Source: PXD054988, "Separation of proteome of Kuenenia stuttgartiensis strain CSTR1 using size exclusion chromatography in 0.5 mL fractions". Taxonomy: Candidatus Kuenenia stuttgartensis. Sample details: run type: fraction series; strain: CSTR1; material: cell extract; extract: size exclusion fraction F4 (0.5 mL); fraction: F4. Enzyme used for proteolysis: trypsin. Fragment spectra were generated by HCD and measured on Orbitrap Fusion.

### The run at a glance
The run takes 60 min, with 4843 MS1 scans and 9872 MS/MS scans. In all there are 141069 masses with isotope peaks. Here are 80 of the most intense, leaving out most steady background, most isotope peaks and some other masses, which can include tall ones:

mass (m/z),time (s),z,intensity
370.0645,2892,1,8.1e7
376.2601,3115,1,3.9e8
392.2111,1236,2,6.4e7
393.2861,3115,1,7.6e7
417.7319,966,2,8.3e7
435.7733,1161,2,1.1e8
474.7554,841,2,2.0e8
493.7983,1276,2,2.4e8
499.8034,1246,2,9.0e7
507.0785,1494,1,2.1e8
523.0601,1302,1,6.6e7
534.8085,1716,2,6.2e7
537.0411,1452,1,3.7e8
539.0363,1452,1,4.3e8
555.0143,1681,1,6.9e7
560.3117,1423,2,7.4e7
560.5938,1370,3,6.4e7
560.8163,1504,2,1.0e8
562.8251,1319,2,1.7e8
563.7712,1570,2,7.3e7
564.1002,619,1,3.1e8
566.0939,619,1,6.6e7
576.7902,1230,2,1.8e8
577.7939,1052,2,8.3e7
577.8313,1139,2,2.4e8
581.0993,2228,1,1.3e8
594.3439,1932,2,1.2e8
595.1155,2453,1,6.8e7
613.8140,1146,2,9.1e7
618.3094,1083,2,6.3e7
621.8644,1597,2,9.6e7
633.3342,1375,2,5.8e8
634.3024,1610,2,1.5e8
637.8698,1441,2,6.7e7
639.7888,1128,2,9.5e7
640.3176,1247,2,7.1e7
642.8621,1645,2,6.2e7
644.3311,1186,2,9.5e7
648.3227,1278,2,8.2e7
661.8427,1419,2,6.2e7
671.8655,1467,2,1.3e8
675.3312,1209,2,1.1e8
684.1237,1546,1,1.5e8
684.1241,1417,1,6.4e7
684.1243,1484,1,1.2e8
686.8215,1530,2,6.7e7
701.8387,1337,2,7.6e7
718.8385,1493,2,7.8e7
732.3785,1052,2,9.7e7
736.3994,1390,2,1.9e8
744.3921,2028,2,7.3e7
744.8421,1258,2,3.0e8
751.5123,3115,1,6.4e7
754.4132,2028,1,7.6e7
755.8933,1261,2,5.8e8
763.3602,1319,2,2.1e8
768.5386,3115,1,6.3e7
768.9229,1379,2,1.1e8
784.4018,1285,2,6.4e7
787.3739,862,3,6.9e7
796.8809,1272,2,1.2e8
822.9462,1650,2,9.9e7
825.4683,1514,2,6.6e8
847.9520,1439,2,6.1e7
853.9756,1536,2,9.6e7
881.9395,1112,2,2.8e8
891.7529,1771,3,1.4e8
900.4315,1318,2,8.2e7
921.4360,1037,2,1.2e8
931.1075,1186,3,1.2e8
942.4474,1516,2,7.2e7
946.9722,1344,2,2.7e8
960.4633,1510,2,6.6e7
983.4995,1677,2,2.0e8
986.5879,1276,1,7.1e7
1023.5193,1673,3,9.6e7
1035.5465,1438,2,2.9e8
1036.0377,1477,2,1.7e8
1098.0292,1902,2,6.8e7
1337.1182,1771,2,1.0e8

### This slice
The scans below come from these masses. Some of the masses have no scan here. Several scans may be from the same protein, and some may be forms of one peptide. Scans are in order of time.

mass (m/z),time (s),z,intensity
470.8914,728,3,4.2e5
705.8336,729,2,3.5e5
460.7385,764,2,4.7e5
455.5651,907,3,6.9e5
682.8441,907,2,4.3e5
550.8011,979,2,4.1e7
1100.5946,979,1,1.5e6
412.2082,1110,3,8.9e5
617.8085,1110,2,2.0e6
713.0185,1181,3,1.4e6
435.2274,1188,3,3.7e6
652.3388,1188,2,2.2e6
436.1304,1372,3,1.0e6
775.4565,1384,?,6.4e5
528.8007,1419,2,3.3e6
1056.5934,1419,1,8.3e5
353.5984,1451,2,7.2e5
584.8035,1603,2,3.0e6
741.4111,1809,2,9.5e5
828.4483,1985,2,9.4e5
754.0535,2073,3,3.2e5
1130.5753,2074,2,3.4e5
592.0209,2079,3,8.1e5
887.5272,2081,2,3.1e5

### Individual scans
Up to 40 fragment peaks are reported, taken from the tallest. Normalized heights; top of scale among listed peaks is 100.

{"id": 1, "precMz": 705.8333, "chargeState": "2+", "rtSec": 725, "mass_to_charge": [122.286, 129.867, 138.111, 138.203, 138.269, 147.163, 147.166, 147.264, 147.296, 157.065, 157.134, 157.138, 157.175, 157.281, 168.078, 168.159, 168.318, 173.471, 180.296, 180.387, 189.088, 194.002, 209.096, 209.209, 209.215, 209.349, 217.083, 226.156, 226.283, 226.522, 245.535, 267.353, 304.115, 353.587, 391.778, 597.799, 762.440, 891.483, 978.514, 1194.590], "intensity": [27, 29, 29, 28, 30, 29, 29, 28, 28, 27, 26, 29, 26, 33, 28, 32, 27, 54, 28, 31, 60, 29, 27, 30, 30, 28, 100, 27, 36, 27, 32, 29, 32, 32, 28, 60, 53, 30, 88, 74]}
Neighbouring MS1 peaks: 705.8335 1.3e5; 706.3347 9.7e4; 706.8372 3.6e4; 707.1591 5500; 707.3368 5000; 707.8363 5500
Match: SESESESESALKK, strong
From: Uncharacterized protein (KsCSTR_24340, A0A6G7GR69, Kuenenia stuttgartiensis)
Fragment annotation: [(189.088, "a2"), (217.083, "b2"), (304.115, "b3"), (597.799, "y11++"), (762.440, "y7"), (891.483, "y8"), (978.514, "y9"), (1194.590, "y11")]

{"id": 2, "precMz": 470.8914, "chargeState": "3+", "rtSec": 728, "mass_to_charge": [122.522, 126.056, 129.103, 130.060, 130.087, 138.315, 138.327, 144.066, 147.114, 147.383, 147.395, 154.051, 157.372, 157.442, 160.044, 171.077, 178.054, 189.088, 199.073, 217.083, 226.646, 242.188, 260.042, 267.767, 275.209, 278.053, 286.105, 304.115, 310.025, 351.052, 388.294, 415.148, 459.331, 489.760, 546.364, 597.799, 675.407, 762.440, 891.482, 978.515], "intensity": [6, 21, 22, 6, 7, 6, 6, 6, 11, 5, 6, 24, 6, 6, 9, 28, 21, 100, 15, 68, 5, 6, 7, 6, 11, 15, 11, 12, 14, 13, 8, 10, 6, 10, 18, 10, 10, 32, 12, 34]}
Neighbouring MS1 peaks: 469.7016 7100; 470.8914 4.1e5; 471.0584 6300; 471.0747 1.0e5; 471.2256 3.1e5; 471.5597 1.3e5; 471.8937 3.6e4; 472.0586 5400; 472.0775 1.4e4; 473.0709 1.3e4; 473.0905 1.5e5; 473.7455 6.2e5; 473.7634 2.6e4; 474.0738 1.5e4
Same neutral mass as scan 1, in a different charge state and at about the same time. The peaks in common include scan 1's b2, b3, y7, y8, y9 and y11++.
Match: SESESESESALKK, very strong
From: Uncharacterized protein (KsCSTR_24340, A0A6G7GR69, Kuenenia stuttgartiensis)
Fragment annotation: [(129.103, "y1-H2O"), (130.087, "y1-NH3"), (147.114, "y1"), (189.088, "a2"), (199.073, "b2-H2O"), (217.083, "b2"), (242.188, "internal LK"), (275.209, "y2"), (286.105, "b3-H2O"), (304.115, "b3"), (388.294, "y3"), (415.148, "b4-H2O"), (459.331, "y4"), (489.760, "y9++"), (546.364, "y5"), (597.799, "y11++"), (675.407, "y6"), (762.440, "y7"), (891.482, "y8"), (978.515, "y9")]

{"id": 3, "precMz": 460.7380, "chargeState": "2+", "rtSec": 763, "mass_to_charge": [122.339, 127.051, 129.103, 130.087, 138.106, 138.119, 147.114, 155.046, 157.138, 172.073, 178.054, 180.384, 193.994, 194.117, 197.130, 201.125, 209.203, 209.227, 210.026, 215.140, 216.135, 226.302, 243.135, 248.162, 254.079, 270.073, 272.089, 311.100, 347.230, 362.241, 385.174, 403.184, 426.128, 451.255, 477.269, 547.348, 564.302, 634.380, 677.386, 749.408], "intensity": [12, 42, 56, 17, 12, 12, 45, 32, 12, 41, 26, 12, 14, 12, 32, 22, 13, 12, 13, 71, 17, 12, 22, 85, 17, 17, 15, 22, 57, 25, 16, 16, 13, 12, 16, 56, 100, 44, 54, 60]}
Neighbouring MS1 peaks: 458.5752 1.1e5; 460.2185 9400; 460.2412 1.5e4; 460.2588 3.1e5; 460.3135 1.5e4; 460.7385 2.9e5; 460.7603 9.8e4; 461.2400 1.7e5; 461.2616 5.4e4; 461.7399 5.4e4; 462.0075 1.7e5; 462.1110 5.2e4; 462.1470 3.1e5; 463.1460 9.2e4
Match: GNDSSIVTK, very strong
From: Uncharacterized protein (KsCSTR_24340, A0A6G7GR69, Kuenenia stuttgartiensis)
Fragment annotation: [(129.103, "y1-H2O"), (130.087, "y1-NH3"), (147.114, "y1"), (155.046, "b2-NH3"), (172.073, "b2"), (248.162, "y2"), (270.073, "b3-NH3"), (347.230, "y3"), (403.184, "internal DSSI"), (547.348, "y5"), (634.380, "y6"), (749.408, "y7")]
Probably co-isolated: ELISDSKK (2+), giving b2 243.135, y3 362.241, y4 477.269, y5 564.302, y6 677.386

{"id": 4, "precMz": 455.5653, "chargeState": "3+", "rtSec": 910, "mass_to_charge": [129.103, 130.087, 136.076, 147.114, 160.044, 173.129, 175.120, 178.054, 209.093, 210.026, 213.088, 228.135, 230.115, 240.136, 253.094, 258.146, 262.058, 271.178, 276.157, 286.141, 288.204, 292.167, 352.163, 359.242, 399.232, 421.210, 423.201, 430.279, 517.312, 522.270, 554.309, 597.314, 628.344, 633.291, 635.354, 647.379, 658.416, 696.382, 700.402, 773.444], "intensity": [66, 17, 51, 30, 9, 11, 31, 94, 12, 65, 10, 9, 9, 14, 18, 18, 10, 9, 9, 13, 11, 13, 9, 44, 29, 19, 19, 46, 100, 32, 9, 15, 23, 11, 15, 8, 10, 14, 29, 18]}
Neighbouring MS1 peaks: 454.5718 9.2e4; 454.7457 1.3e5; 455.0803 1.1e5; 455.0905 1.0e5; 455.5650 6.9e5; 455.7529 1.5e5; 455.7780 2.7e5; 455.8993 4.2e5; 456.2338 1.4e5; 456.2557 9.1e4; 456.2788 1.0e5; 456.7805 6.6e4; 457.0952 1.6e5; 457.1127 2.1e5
Match: YKEPDSQSAAIR, very strong
From: Uncharacterized protein (KsCSTR_24340, A0A6G7GR69, Kuenenia stuttgartiensis)
Fragment annotation: [(136.076, "imm. Y"), (175.120, "y1"), (230.115, "internal SAA"), (271.178, "y2-NH3"), (288.204, "y2"), (292.167, "b2"), (359.242, "y3"), (421.210, "b3"), (430.279, "y4"), (517.312, "y5"), (628.344, "y6-NH3"), (633.291, "b5")]

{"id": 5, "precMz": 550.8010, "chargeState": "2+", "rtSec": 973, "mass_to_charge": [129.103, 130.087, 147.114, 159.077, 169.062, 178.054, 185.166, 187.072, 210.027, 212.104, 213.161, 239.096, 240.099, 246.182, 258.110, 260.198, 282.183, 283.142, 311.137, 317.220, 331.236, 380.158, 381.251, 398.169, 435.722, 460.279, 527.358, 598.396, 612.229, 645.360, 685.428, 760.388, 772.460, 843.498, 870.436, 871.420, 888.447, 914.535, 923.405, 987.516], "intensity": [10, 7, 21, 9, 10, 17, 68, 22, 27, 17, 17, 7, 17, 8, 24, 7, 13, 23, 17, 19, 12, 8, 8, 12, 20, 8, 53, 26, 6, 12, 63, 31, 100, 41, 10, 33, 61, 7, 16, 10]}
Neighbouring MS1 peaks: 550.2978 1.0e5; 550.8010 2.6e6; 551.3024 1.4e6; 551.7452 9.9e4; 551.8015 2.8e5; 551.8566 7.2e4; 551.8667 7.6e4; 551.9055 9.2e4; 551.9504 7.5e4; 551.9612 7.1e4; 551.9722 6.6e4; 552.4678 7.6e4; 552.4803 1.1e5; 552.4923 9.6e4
Match: EGAASSAPIAVK, very strong
From: Uncharacterized protein (KsCSTR_24340, A0A6G7GR69, Kuenenia stuttgartiensis)
Fragment annotation: [(129.103, "y1-H2O"), (130.087, "y1-NH3"), (147.114, "y1"), (159.077, "a2"), (169.062, "b2-H2O"), (187.072, "b2"), (240.099, "b3-H2O"), (246.182, "y2"), (258.110, "b3"), (282.183, "internal API"), (311.137, "b4-H2O"), (317.220, "y3"), (381.251, "internal PIAV"), (398.169, "b5-H2O"), (527.358, "y5"), (598.396, "y6"), (685.428, "y7"), (772.460, "y8"), (843.498, "y9"), (914.535, "y10")]

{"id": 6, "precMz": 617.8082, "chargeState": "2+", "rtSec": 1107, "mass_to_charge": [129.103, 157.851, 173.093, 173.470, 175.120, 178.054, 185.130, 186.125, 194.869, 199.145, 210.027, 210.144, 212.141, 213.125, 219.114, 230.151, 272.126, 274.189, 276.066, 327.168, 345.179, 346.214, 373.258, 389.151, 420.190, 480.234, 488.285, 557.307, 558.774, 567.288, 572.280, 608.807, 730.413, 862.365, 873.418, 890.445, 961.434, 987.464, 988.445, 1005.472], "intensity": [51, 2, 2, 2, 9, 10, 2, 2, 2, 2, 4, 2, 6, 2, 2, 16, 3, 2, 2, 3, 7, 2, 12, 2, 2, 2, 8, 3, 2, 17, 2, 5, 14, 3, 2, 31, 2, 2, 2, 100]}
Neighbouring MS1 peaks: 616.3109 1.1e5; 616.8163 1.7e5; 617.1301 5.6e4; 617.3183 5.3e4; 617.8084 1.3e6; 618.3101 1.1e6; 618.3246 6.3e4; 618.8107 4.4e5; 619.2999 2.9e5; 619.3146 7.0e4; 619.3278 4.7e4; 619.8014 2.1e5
Match: TKDC[Carbamidomethyl]LEDVVR, very strong
From: Uncharacterized protein (KsCSTR_24340, A0A6G7GR69, Kuenenia stuttgartiensis)
Fragment annotation: [(175.120, "y1"), (199.145, "internal VV"), (212.141, "b2-H2O"), (213.125, "b2-NH3"), (230.151, "b2"), (274.189, "y2"), (276.066, "internal DC[Carbamidomethyl]"), (327.168, "b3-H2O"), (345.179, "b3"), (373.258, "y3"), (389.151, "internal DC[Carbamidomethyl]L"), (488.285, "y4"), (558.774, "y9-NH3++"), (567.288, "y9++"), (608.807, "precursor-H2O++"), (730.413, "y6"), (862.365, "b7"), (873.418, "y7-NH3"), (890.445, "y7"), (961.434, "b8"), (987.464, "y8-H2O"), (988.445, "y8-NH3"), (1005.472, "y8")]

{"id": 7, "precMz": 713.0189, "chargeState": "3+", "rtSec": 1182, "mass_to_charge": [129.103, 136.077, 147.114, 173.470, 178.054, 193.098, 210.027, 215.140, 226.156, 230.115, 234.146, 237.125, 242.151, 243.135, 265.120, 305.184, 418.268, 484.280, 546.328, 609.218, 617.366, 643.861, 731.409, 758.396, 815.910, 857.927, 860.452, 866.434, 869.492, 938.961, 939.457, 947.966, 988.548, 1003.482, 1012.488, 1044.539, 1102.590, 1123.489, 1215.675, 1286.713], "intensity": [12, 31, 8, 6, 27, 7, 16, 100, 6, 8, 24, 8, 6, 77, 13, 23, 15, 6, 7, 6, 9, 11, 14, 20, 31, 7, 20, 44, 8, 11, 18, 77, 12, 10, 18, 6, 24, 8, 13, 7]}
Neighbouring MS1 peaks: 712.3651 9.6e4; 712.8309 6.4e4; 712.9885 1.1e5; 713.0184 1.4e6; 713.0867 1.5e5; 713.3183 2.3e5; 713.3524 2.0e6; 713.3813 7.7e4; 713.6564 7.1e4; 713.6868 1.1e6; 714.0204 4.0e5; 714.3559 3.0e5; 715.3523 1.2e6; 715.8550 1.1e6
Match: LEYTDNDALNKENAQLASK, very strong
From: Uncharacterized protein (KsCSTR_24340, A0A6G7GR69, Kuenenia stuttgartiensis)
Fragment annotation: [(129.103, "y1-H2O"), (136.077, "imm. Y"), (147.114, "y1"), (215.140, "a2"), (234.146, "y2"), (237.125, "internal YT-CO"), (242.151, "internal QL"), (243.135, "b2"), (265.120, "internal YT"), (305.184, "y3"), (418.268, "y4"), (546.328, "y5"), (617.366, "y6"), (643.861, "y12++"), (731.409, "y7"), (758.396, "y14++"), (815.910, "y15++"), (857.927, "y16-NH3++"), (860.452, "y8"), (866.434, "y16++"), (938.961, "y17-H2O++"), (939.457, "y17-NH3++"), (947.966, "y17++"), (988.548, "y9"), (1003.482, "y18-H2O++"), (1012.488, "y18++"), (1102.590, "y10"), (1215.675, "y11"), (1286.713, "y12")]

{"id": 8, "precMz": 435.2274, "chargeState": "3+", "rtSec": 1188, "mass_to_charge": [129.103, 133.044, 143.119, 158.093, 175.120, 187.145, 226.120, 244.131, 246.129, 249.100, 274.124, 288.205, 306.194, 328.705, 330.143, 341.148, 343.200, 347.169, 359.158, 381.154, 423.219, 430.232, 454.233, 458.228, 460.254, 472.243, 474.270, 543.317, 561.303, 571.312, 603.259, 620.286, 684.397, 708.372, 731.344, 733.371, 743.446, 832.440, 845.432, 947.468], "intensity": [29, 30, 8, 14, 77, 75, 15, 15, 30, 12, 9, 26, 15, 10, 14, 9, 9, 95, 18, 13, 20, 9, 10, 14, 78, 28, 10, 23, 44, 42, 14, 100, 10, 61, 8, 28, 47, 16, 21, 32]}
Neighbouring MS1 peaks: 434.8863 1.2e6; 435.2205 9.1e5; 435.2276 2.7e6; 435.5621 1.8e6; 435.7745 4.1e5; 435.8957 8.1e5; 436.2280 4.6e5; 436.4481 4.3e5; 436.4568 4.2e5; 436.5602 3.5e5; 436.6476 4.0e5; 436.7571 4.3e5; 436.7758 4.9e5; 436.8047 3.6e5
Match: IDKDVIC[Carbamidomethyl]IGDR, very strong
From: Uncharacterized protein (KsCSTR_24340, A0A6G7GR69, Kuenenia stuttgartiensis)
Fragment annotation: [(133.044, "imm. C(cam)"), (158.093, "y1-NH3"), (175.120, "y1"), (244.131, "internal DK"), (246.129, "internal IC[Carbamidomethyl]-CO"), (274.124, "internal IC[Carbamidomethyl]"), (330.143, "y3-NH3"), (343.200, "internal KDV"), (347.169, "y3"), (359.158, "internal DKD"), (454.233, "b4-H2O"), (458.228, "internal DKDV"), (460.254, "y4"), (472.243, "b4"), (543.317, "a5"), (571.312, "b5"), (603.259, "y5-NH3"), (620.286, "y5"), (684.397, "b6"), (733.371, "y6"), (832.440, "y7"), (947.468, "y8")]

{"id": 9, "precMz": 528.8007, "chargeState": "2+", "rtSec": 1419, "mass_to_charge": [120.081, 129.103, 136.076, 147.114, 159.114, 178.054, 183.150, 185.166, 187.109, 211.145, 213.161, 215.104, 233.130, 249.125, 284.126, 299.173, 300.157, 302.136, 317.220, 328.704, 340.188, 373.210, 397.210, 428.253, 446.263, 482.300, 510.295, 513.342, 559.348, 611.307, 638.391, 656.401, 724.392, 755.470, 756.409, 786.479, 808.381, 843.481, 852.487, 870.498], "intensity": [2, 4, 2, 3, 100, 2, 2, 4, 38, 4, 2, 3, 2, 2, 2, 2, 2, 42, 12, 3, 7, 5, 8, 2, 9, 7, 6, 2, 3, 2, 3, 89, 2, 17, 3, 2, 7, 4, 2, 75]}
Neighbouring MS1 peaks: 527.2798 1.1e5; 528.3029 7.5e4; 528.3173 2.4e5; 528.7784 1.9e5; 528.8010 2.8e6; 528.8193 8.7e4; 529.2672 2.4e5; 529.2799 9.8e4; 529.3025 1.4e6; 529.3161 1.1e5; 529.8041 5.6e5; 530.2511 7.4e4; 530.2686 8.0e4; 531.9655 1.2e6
Match: SVDVPLEGLK, very strong
From: Uncharacterized protein (KsCSTR_24340, A0A6G7GR69, Kuenenia stuttgartiensis)
Fragment annotation: [(129.103, "y1-H2O"), (147.114, "y1"), (159.114, "a2"), (183.150, "internal PL-CO"), (187.109, "b2"), (211.145, "internal PL"), (215.104, "internal VD"), (284.126, "b3-H2O"), (300.157, "internal LEG"), (302.136, "b3"), (317.220, "y3"), (328.704, "y6++"), (340.188, "internal PLE"), (397.210, "internal PLEG"), (428.253, "y4-H2O"), (446.263, "y4"), (510.295, "internal PLEGL"), (559.348, "y5"), (638.391, "y6-H2O"), (656.401, "y6"), (755.470, "y7"), (852.487, "y8-H2O"), (870.498, "y8")]

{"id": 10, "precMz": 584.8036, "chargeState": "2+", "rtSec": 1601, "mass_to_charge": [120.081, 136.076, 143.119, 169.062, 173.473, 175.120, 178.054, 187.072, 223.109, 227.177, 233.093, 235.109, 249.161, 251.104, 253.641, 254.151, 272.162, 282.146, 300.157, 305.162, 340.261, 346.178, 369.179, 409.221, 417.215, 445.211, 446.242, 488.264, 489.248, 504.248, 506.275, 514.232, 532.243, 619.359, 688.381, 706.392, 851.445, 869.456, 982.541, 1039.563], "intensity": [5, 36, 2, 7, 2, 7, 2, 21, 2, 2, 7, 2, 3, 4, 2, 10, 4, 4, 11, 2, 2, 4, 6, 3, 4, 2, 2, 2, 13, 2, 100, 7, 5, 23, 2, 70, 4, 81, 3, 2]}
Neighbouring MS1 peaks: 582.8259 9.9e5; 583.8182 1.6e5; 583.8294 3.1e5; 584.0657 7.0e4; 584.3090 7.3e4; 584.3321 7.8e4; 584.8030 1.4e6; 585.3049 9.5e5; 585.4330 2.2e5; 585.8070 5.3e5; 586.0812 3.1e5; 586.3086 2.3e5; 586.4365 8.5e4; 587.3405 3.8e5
Match: EGIYSIPSFR, very strong
From: Uncharacterized protein (KsCSTR_24340, A0A6G7GR69, Kuenenia stuttgartiensis)
Fragment annotation: [(120.081, "imm. F"), (136.076, "imm. Y"), (169.062, "b2-H2O"), (175.120, "y1"), (187.072, "b2"), (223.109, "internal YS-CO"), (233.093, "internal YS-H2O"), (235.109, "internal SF"), (251.104, "internal YS"), (272.162, "a3"), (282.146, "b3-H2O"), (300.157, "b3"), (305.162, "y2-NH3"), (409.221, "y3"), (445.211, "b4-H2O"), (488.264, "y4-H2O"), (489.248, "y4-NH3"), (506.275, "y4"), (532.243, "b5-H2O"), (619.359, "y5"), (688.381, "y6-H2O"), (706.392, "y6"), (851.445, "y7-H2O"), (869.456, "y7"), (982.541, "y8"), (1039.563, "y9")]

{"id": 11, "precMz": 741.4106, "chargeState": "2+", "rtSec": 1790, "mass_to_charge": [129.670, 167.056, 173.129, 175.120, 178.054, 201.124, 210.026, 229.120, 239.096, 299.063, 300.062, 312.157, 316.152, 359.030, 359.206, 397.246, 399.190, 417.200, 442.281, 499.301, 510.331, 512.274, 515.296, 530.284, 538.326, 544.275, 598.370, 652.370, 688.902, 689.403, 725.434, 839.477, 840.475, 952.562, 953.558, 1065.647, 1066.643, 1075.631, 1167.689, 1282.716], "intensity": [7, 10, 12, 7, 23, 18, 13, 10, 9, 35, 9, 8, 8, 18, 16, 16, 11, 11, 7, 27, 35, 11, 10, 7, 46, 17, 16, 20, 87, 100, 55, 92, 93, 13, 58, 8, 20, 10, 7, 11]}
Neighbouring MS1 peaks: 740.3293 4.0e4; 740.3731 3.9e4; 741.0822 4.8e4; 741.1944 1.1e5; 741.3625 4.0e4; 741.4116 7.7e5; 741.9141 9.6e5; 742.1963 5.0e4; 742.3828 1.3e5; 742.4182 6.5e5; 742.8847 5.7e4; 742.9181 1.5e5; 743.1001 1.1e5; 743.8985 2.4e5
Match: unknown
Part of the spectrum fits: SLDTLINQVGGPLR (2+), giving y1 175.120, b2 201.124, b3 316.152, b4 417.200, y4 442.281, y5 499.301, b5 530.284, y6 598.370, y9 953.558, y10 1066.643, y11 1167.689, y12 1282.716

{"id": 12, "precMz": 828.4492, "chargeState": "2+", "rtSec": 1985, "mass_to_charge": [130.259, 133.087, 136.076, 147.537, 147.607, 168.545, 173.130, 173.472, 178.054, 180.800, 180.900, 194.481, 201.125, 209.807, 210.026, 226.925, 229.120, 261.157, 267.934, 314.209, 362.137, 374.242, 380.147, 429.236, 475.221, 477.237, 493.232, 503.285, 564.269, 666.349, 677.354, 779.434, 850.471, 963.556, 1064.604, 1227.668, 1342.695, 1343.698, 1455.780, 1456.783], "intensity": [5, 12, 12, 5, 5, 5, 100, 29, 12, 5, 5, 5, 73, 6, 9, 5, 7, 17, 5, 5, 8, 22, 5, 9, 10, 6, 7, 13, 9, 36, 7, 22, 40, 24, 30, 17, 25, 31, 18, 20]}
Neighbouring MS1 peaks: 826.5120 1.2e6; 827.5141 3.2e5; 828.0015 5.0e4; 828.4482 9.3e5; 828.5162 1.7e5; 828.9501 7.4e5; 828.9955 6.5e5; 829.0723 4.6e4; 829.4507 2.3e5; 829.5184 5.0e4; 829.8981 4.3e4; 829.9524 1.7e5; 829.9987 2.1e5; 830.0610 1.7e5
Match: TVIDYTLAIYELGGK, very strong
From: Uncharacterized protein (KsCSTR_24340, A0A6G7GR69, Kuenenia stuttgartiensis)
Fragment annotation: [(136.076, "imm. Y"), (173.130, "a2"), (201.125, "b2"), (229.120, "internal ID"), (261.157, "y3"), (314.209, "b3"), (362.137, "internal DYT-H2O"), (374.242, "y4"), (380.147, "internal DYT"), (429.236, "b4"), (477.237, "internal AIYE"), (493.232, "internal IDYT"), (503.285, "y5"), (666.349, "y6"), (779.434, "y7"), (850.471, "y8"), (963.556, "y9"), (1064.604, "y10"), (1227.668, "y11"), (1342.695, "y12"), (1343.698, "y12 isotope"), (1455.780, "y13"), (1456.783, "y13 isotope")]

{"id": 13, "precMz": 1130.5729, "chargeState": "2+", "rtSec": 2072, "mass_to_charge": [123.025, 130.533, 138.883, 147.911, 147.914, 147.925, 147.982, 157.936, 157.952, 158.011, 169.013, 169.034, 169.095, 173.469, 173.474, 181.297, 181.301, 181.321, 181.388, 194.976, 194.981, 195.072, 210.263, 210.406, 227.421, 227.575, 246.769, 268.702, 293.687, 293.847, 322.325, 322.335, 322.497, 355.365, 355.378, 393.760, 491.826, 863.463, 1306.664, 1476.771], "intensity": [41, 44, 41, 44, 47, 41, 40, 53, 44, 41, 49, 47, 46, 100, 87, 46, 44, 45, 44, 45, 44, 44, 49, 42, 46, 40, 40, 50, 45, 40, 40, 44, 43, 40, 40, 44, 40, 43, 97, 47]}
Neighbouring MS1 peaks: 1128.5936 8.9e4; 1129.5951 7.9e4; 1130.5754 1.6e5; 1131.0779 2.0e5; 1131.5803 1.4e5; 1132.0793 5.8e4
Match: TYLGTFTGISNELAQSLTTSR, weak
From: Uncharacterized protein (KsCSTR_24340, A0A6G7GR69, Kuenenia stuttgartiensis), if the peptide is right
Fragment annotation: [(863.463, "y8"), (1306.664, "y12"), (1476.771, "y14")]

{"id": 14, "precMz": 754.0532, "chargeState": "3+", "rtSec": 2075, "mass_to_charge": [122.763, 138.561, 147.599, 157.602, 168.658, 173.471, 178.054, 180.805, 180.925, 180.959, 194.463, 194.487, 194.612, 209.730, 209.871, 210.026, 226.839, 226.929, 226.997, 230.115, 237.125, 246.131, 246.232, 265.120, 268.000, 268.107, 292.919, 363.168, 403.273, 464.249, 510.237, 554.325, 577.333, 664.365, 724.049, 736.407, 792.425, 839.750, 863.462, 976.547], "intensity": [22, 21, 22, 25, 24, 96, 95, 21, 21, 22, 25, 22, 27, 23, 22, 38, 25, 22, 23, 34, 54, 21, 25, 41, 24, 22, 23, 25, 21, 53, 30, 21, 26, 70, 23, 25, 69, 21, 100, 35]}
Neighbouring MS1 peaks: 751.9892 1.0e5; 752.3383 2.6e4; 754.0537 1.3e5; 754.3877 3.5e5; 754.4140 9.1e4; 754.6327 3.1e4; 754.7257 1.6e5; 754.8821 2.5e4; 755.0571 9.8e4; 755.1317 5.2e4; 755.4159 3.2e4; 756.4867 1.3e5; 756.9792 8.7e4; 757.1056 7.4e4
Match: TYLGTFTGISNELAQSLTTSR, strong
From: Uncharacterized protein (KsCSTR_24340, A0A6G7GR69, Kuenenia stuttgartiensis)
Fragment annotation: [(237.125, "a2"), (265.120, "b2"), (464.249, "y4"), (577.333, "y5"), (664.365, "y6"), (792.425, "y7"), (863.462, "y8"), (976.547, "y9")]

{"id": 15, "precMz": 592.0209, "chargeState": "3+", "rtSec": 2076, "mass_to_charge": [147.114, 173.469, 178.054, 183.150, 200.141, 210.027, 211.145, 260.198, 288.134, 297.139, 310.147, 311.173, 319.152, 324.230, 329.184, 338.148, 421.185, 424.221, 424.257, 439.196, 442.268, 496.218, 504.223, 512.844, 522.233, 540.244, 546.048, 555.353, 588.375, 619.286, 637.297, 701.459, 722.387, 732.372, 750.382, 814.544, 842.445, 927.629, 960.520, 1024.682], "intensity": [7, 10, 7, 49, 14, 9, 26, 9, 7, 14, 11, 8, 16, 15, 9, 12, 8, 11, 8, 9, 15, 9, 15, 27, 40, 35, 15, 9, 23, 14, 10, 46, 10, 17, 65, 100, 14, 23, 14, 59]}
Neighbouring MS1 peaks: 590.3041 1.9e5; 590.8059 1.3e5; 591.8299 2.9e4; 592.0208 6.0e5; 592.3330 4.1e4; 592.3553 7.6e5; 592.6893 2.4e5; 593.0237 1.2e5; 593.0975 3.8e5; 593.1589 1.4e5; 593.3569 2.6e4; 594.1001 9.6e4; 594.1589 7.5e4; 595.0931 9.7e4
Match: EAHTTPIPILINTLLK, very strong
From: Uncharacterized protein (KsCSTR_24340, A0A6G7GR69, Kuenenia stuttgartiensis)
Fragment annotation: [(147.114, "y1"), (183.150, "internal PI-CO"), (211.145, "internal PI"), (260.198, "y2"), (311.173, "internal INT-H2O"), (319.152, "b6++"), (324.230, "internal IPI"), (329.184, "internal INT"), (338.148, "b3"), (421.185, "b4-H2O"), (424.221, "b8++"), (439.196, "b4"), (442.268, "internal LINT"), (512.844, "y9++"), (522.233, "b5-H2O"), (540.244, "b5"), (588.375, "y5"), (619.286, "b6-H2O"), (637.297, "b6"), (701.459, "y6"), (722.387, "a7"), (732.372, "b7-H2O"), (750.382, "b7"), (814.544, "y7"), (927.629, "y8"), (960.520, "b9"), (1024.682, "y9")]

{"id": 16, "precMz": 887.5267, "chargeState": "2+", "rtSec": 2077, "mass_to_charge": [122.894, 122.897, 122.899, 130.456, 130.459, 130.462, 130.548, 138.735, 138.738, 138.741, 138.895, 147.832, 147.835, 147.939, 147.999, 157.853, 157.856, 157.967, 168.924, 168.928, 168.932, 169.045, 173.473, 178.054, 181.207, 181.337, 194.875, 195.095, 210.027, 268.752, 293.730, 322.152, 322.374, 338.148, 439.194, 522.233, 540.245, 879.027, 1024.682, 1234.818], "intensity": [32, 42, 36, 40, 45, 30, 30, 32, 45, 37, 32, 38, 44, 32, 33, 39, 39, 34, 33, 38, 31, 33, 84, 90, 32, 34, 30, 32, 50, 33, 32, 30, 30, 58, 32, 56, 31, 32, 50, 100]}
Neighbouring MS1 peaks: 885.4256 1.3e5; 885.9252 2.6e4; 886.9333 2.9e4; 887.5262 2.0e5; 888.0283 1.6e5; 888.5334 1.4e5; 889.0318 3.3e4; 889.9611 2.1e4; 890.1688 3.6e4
The same neutral mass as scan 15, at another charge and at about the same time. Recurring here: that scan's b3, b4, b5 and y9.
Match: EAHTTPIPILINTLLK, strong
From: Uncharacterized protein (KsCSTR_24340, A0A6G7GR69, Kuenenia stuttgartiensis)
Fragment annotation: [(338.148, "b3"), (439.194, "b4"), (522.233, "b5-H2O"), (540.245, "b5"), (1024.682, "y9"), (1234.818, "y11")]

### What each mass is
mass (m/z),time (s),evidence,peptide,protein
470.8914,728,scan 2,SESESESESALKK,Uncharacterized protein (A0A6G7GR69)
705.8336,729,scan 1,SESESESESALKK,Uncharacterized protein (A0A6G7GR69)
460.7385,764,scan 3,GNDSSIVTK,Uncharacterized protein (A0A6G7GR69)
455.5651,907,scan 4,YKEPDSQSAAIR,Uncharacterized protein (A0A6G7GR69)
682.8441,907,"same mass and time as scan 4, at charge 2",YKEPDSQSAAIR,Uncharacterized protein (A0A6G7GR69)
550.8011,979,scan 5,EGAASSAPIAVK,Uncharacterized protein (A0A6G7GR69)
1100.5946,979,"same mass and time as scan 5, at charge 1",EGAASSAPIAVK,Uncharacterized protein (A0A6G7GR69)
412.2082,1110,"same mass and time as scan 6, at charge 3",TKDC[Carbamidomethyl]LEDVVR,Uncharacterized protein (A0A6G7GR69)
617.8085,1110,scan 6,TKDC[Carbamidomethyl]LEDVVR,Uncharacterized protein (A0A6G7GR69)
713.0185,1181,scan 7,LEYTDNDALNKENAQLASK,Uncharacterized protein (A0A6G7GR69)
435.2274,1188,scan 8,IDKDVIC[Carbamidomethyl]IGDR,Uncharacterized protein (A0A6G7GR69)
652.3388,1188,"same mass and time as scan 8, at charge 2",IDKDVIC[Carbamidomethyl]IGDR,Uncharacterized protein (A0A6G7GR69)
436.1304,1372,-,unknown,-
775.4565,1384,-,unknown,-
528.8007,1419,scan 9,SVDVPLEGLK,Uncharacterized protein (A0A6G7GR69)
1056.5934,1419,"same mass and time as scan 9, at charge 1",SVDVPLEGLK,Uncharacterized protein (A0A6G7GR69)
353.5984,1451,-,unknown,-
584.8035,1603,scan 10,EGIYSIPSFR,Uncharacterized protein (A0A6G7GR69)
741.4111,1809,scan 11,unknown,-
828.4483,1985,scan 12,TVIDYTLAIYELGGK,Uncharacterized protein (A0A6G7GR69)
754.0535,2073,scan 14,TYLGTFTGISNELAQSLTTSR,Uncharacterized protein (A0A6G7GR69)
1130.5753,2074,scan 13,TYLGTFTGISNELAQSLTTSR (uncertain),"Uncharacterized protein (A0A6G7GR69), if the peptide is right"
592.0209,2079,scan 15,EAHTTPIPILINTLLK,Uncharacterized protein (A0A6G7GR69)
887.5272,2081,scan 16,EAHTTPIPILINTLLK,Uncharacterized protein (A0A6G7GR69)

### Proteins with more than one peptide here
- Scans 1, 2, 3, 4, 5, 6, 7, 8, 9, 10, 12, 14, 15 and 16: 12 peptides of Uncharacterized protein (KsCSTR_24340, A0A6G7GR69, Kuenenia stuttgartiensis). These scans cover residues 41-53, 140-149, 160-171, 181-191, 237-251, 265-311, 377-395, 399-419 and 461-470 of its 476 residues. Scan 13 may belong here too.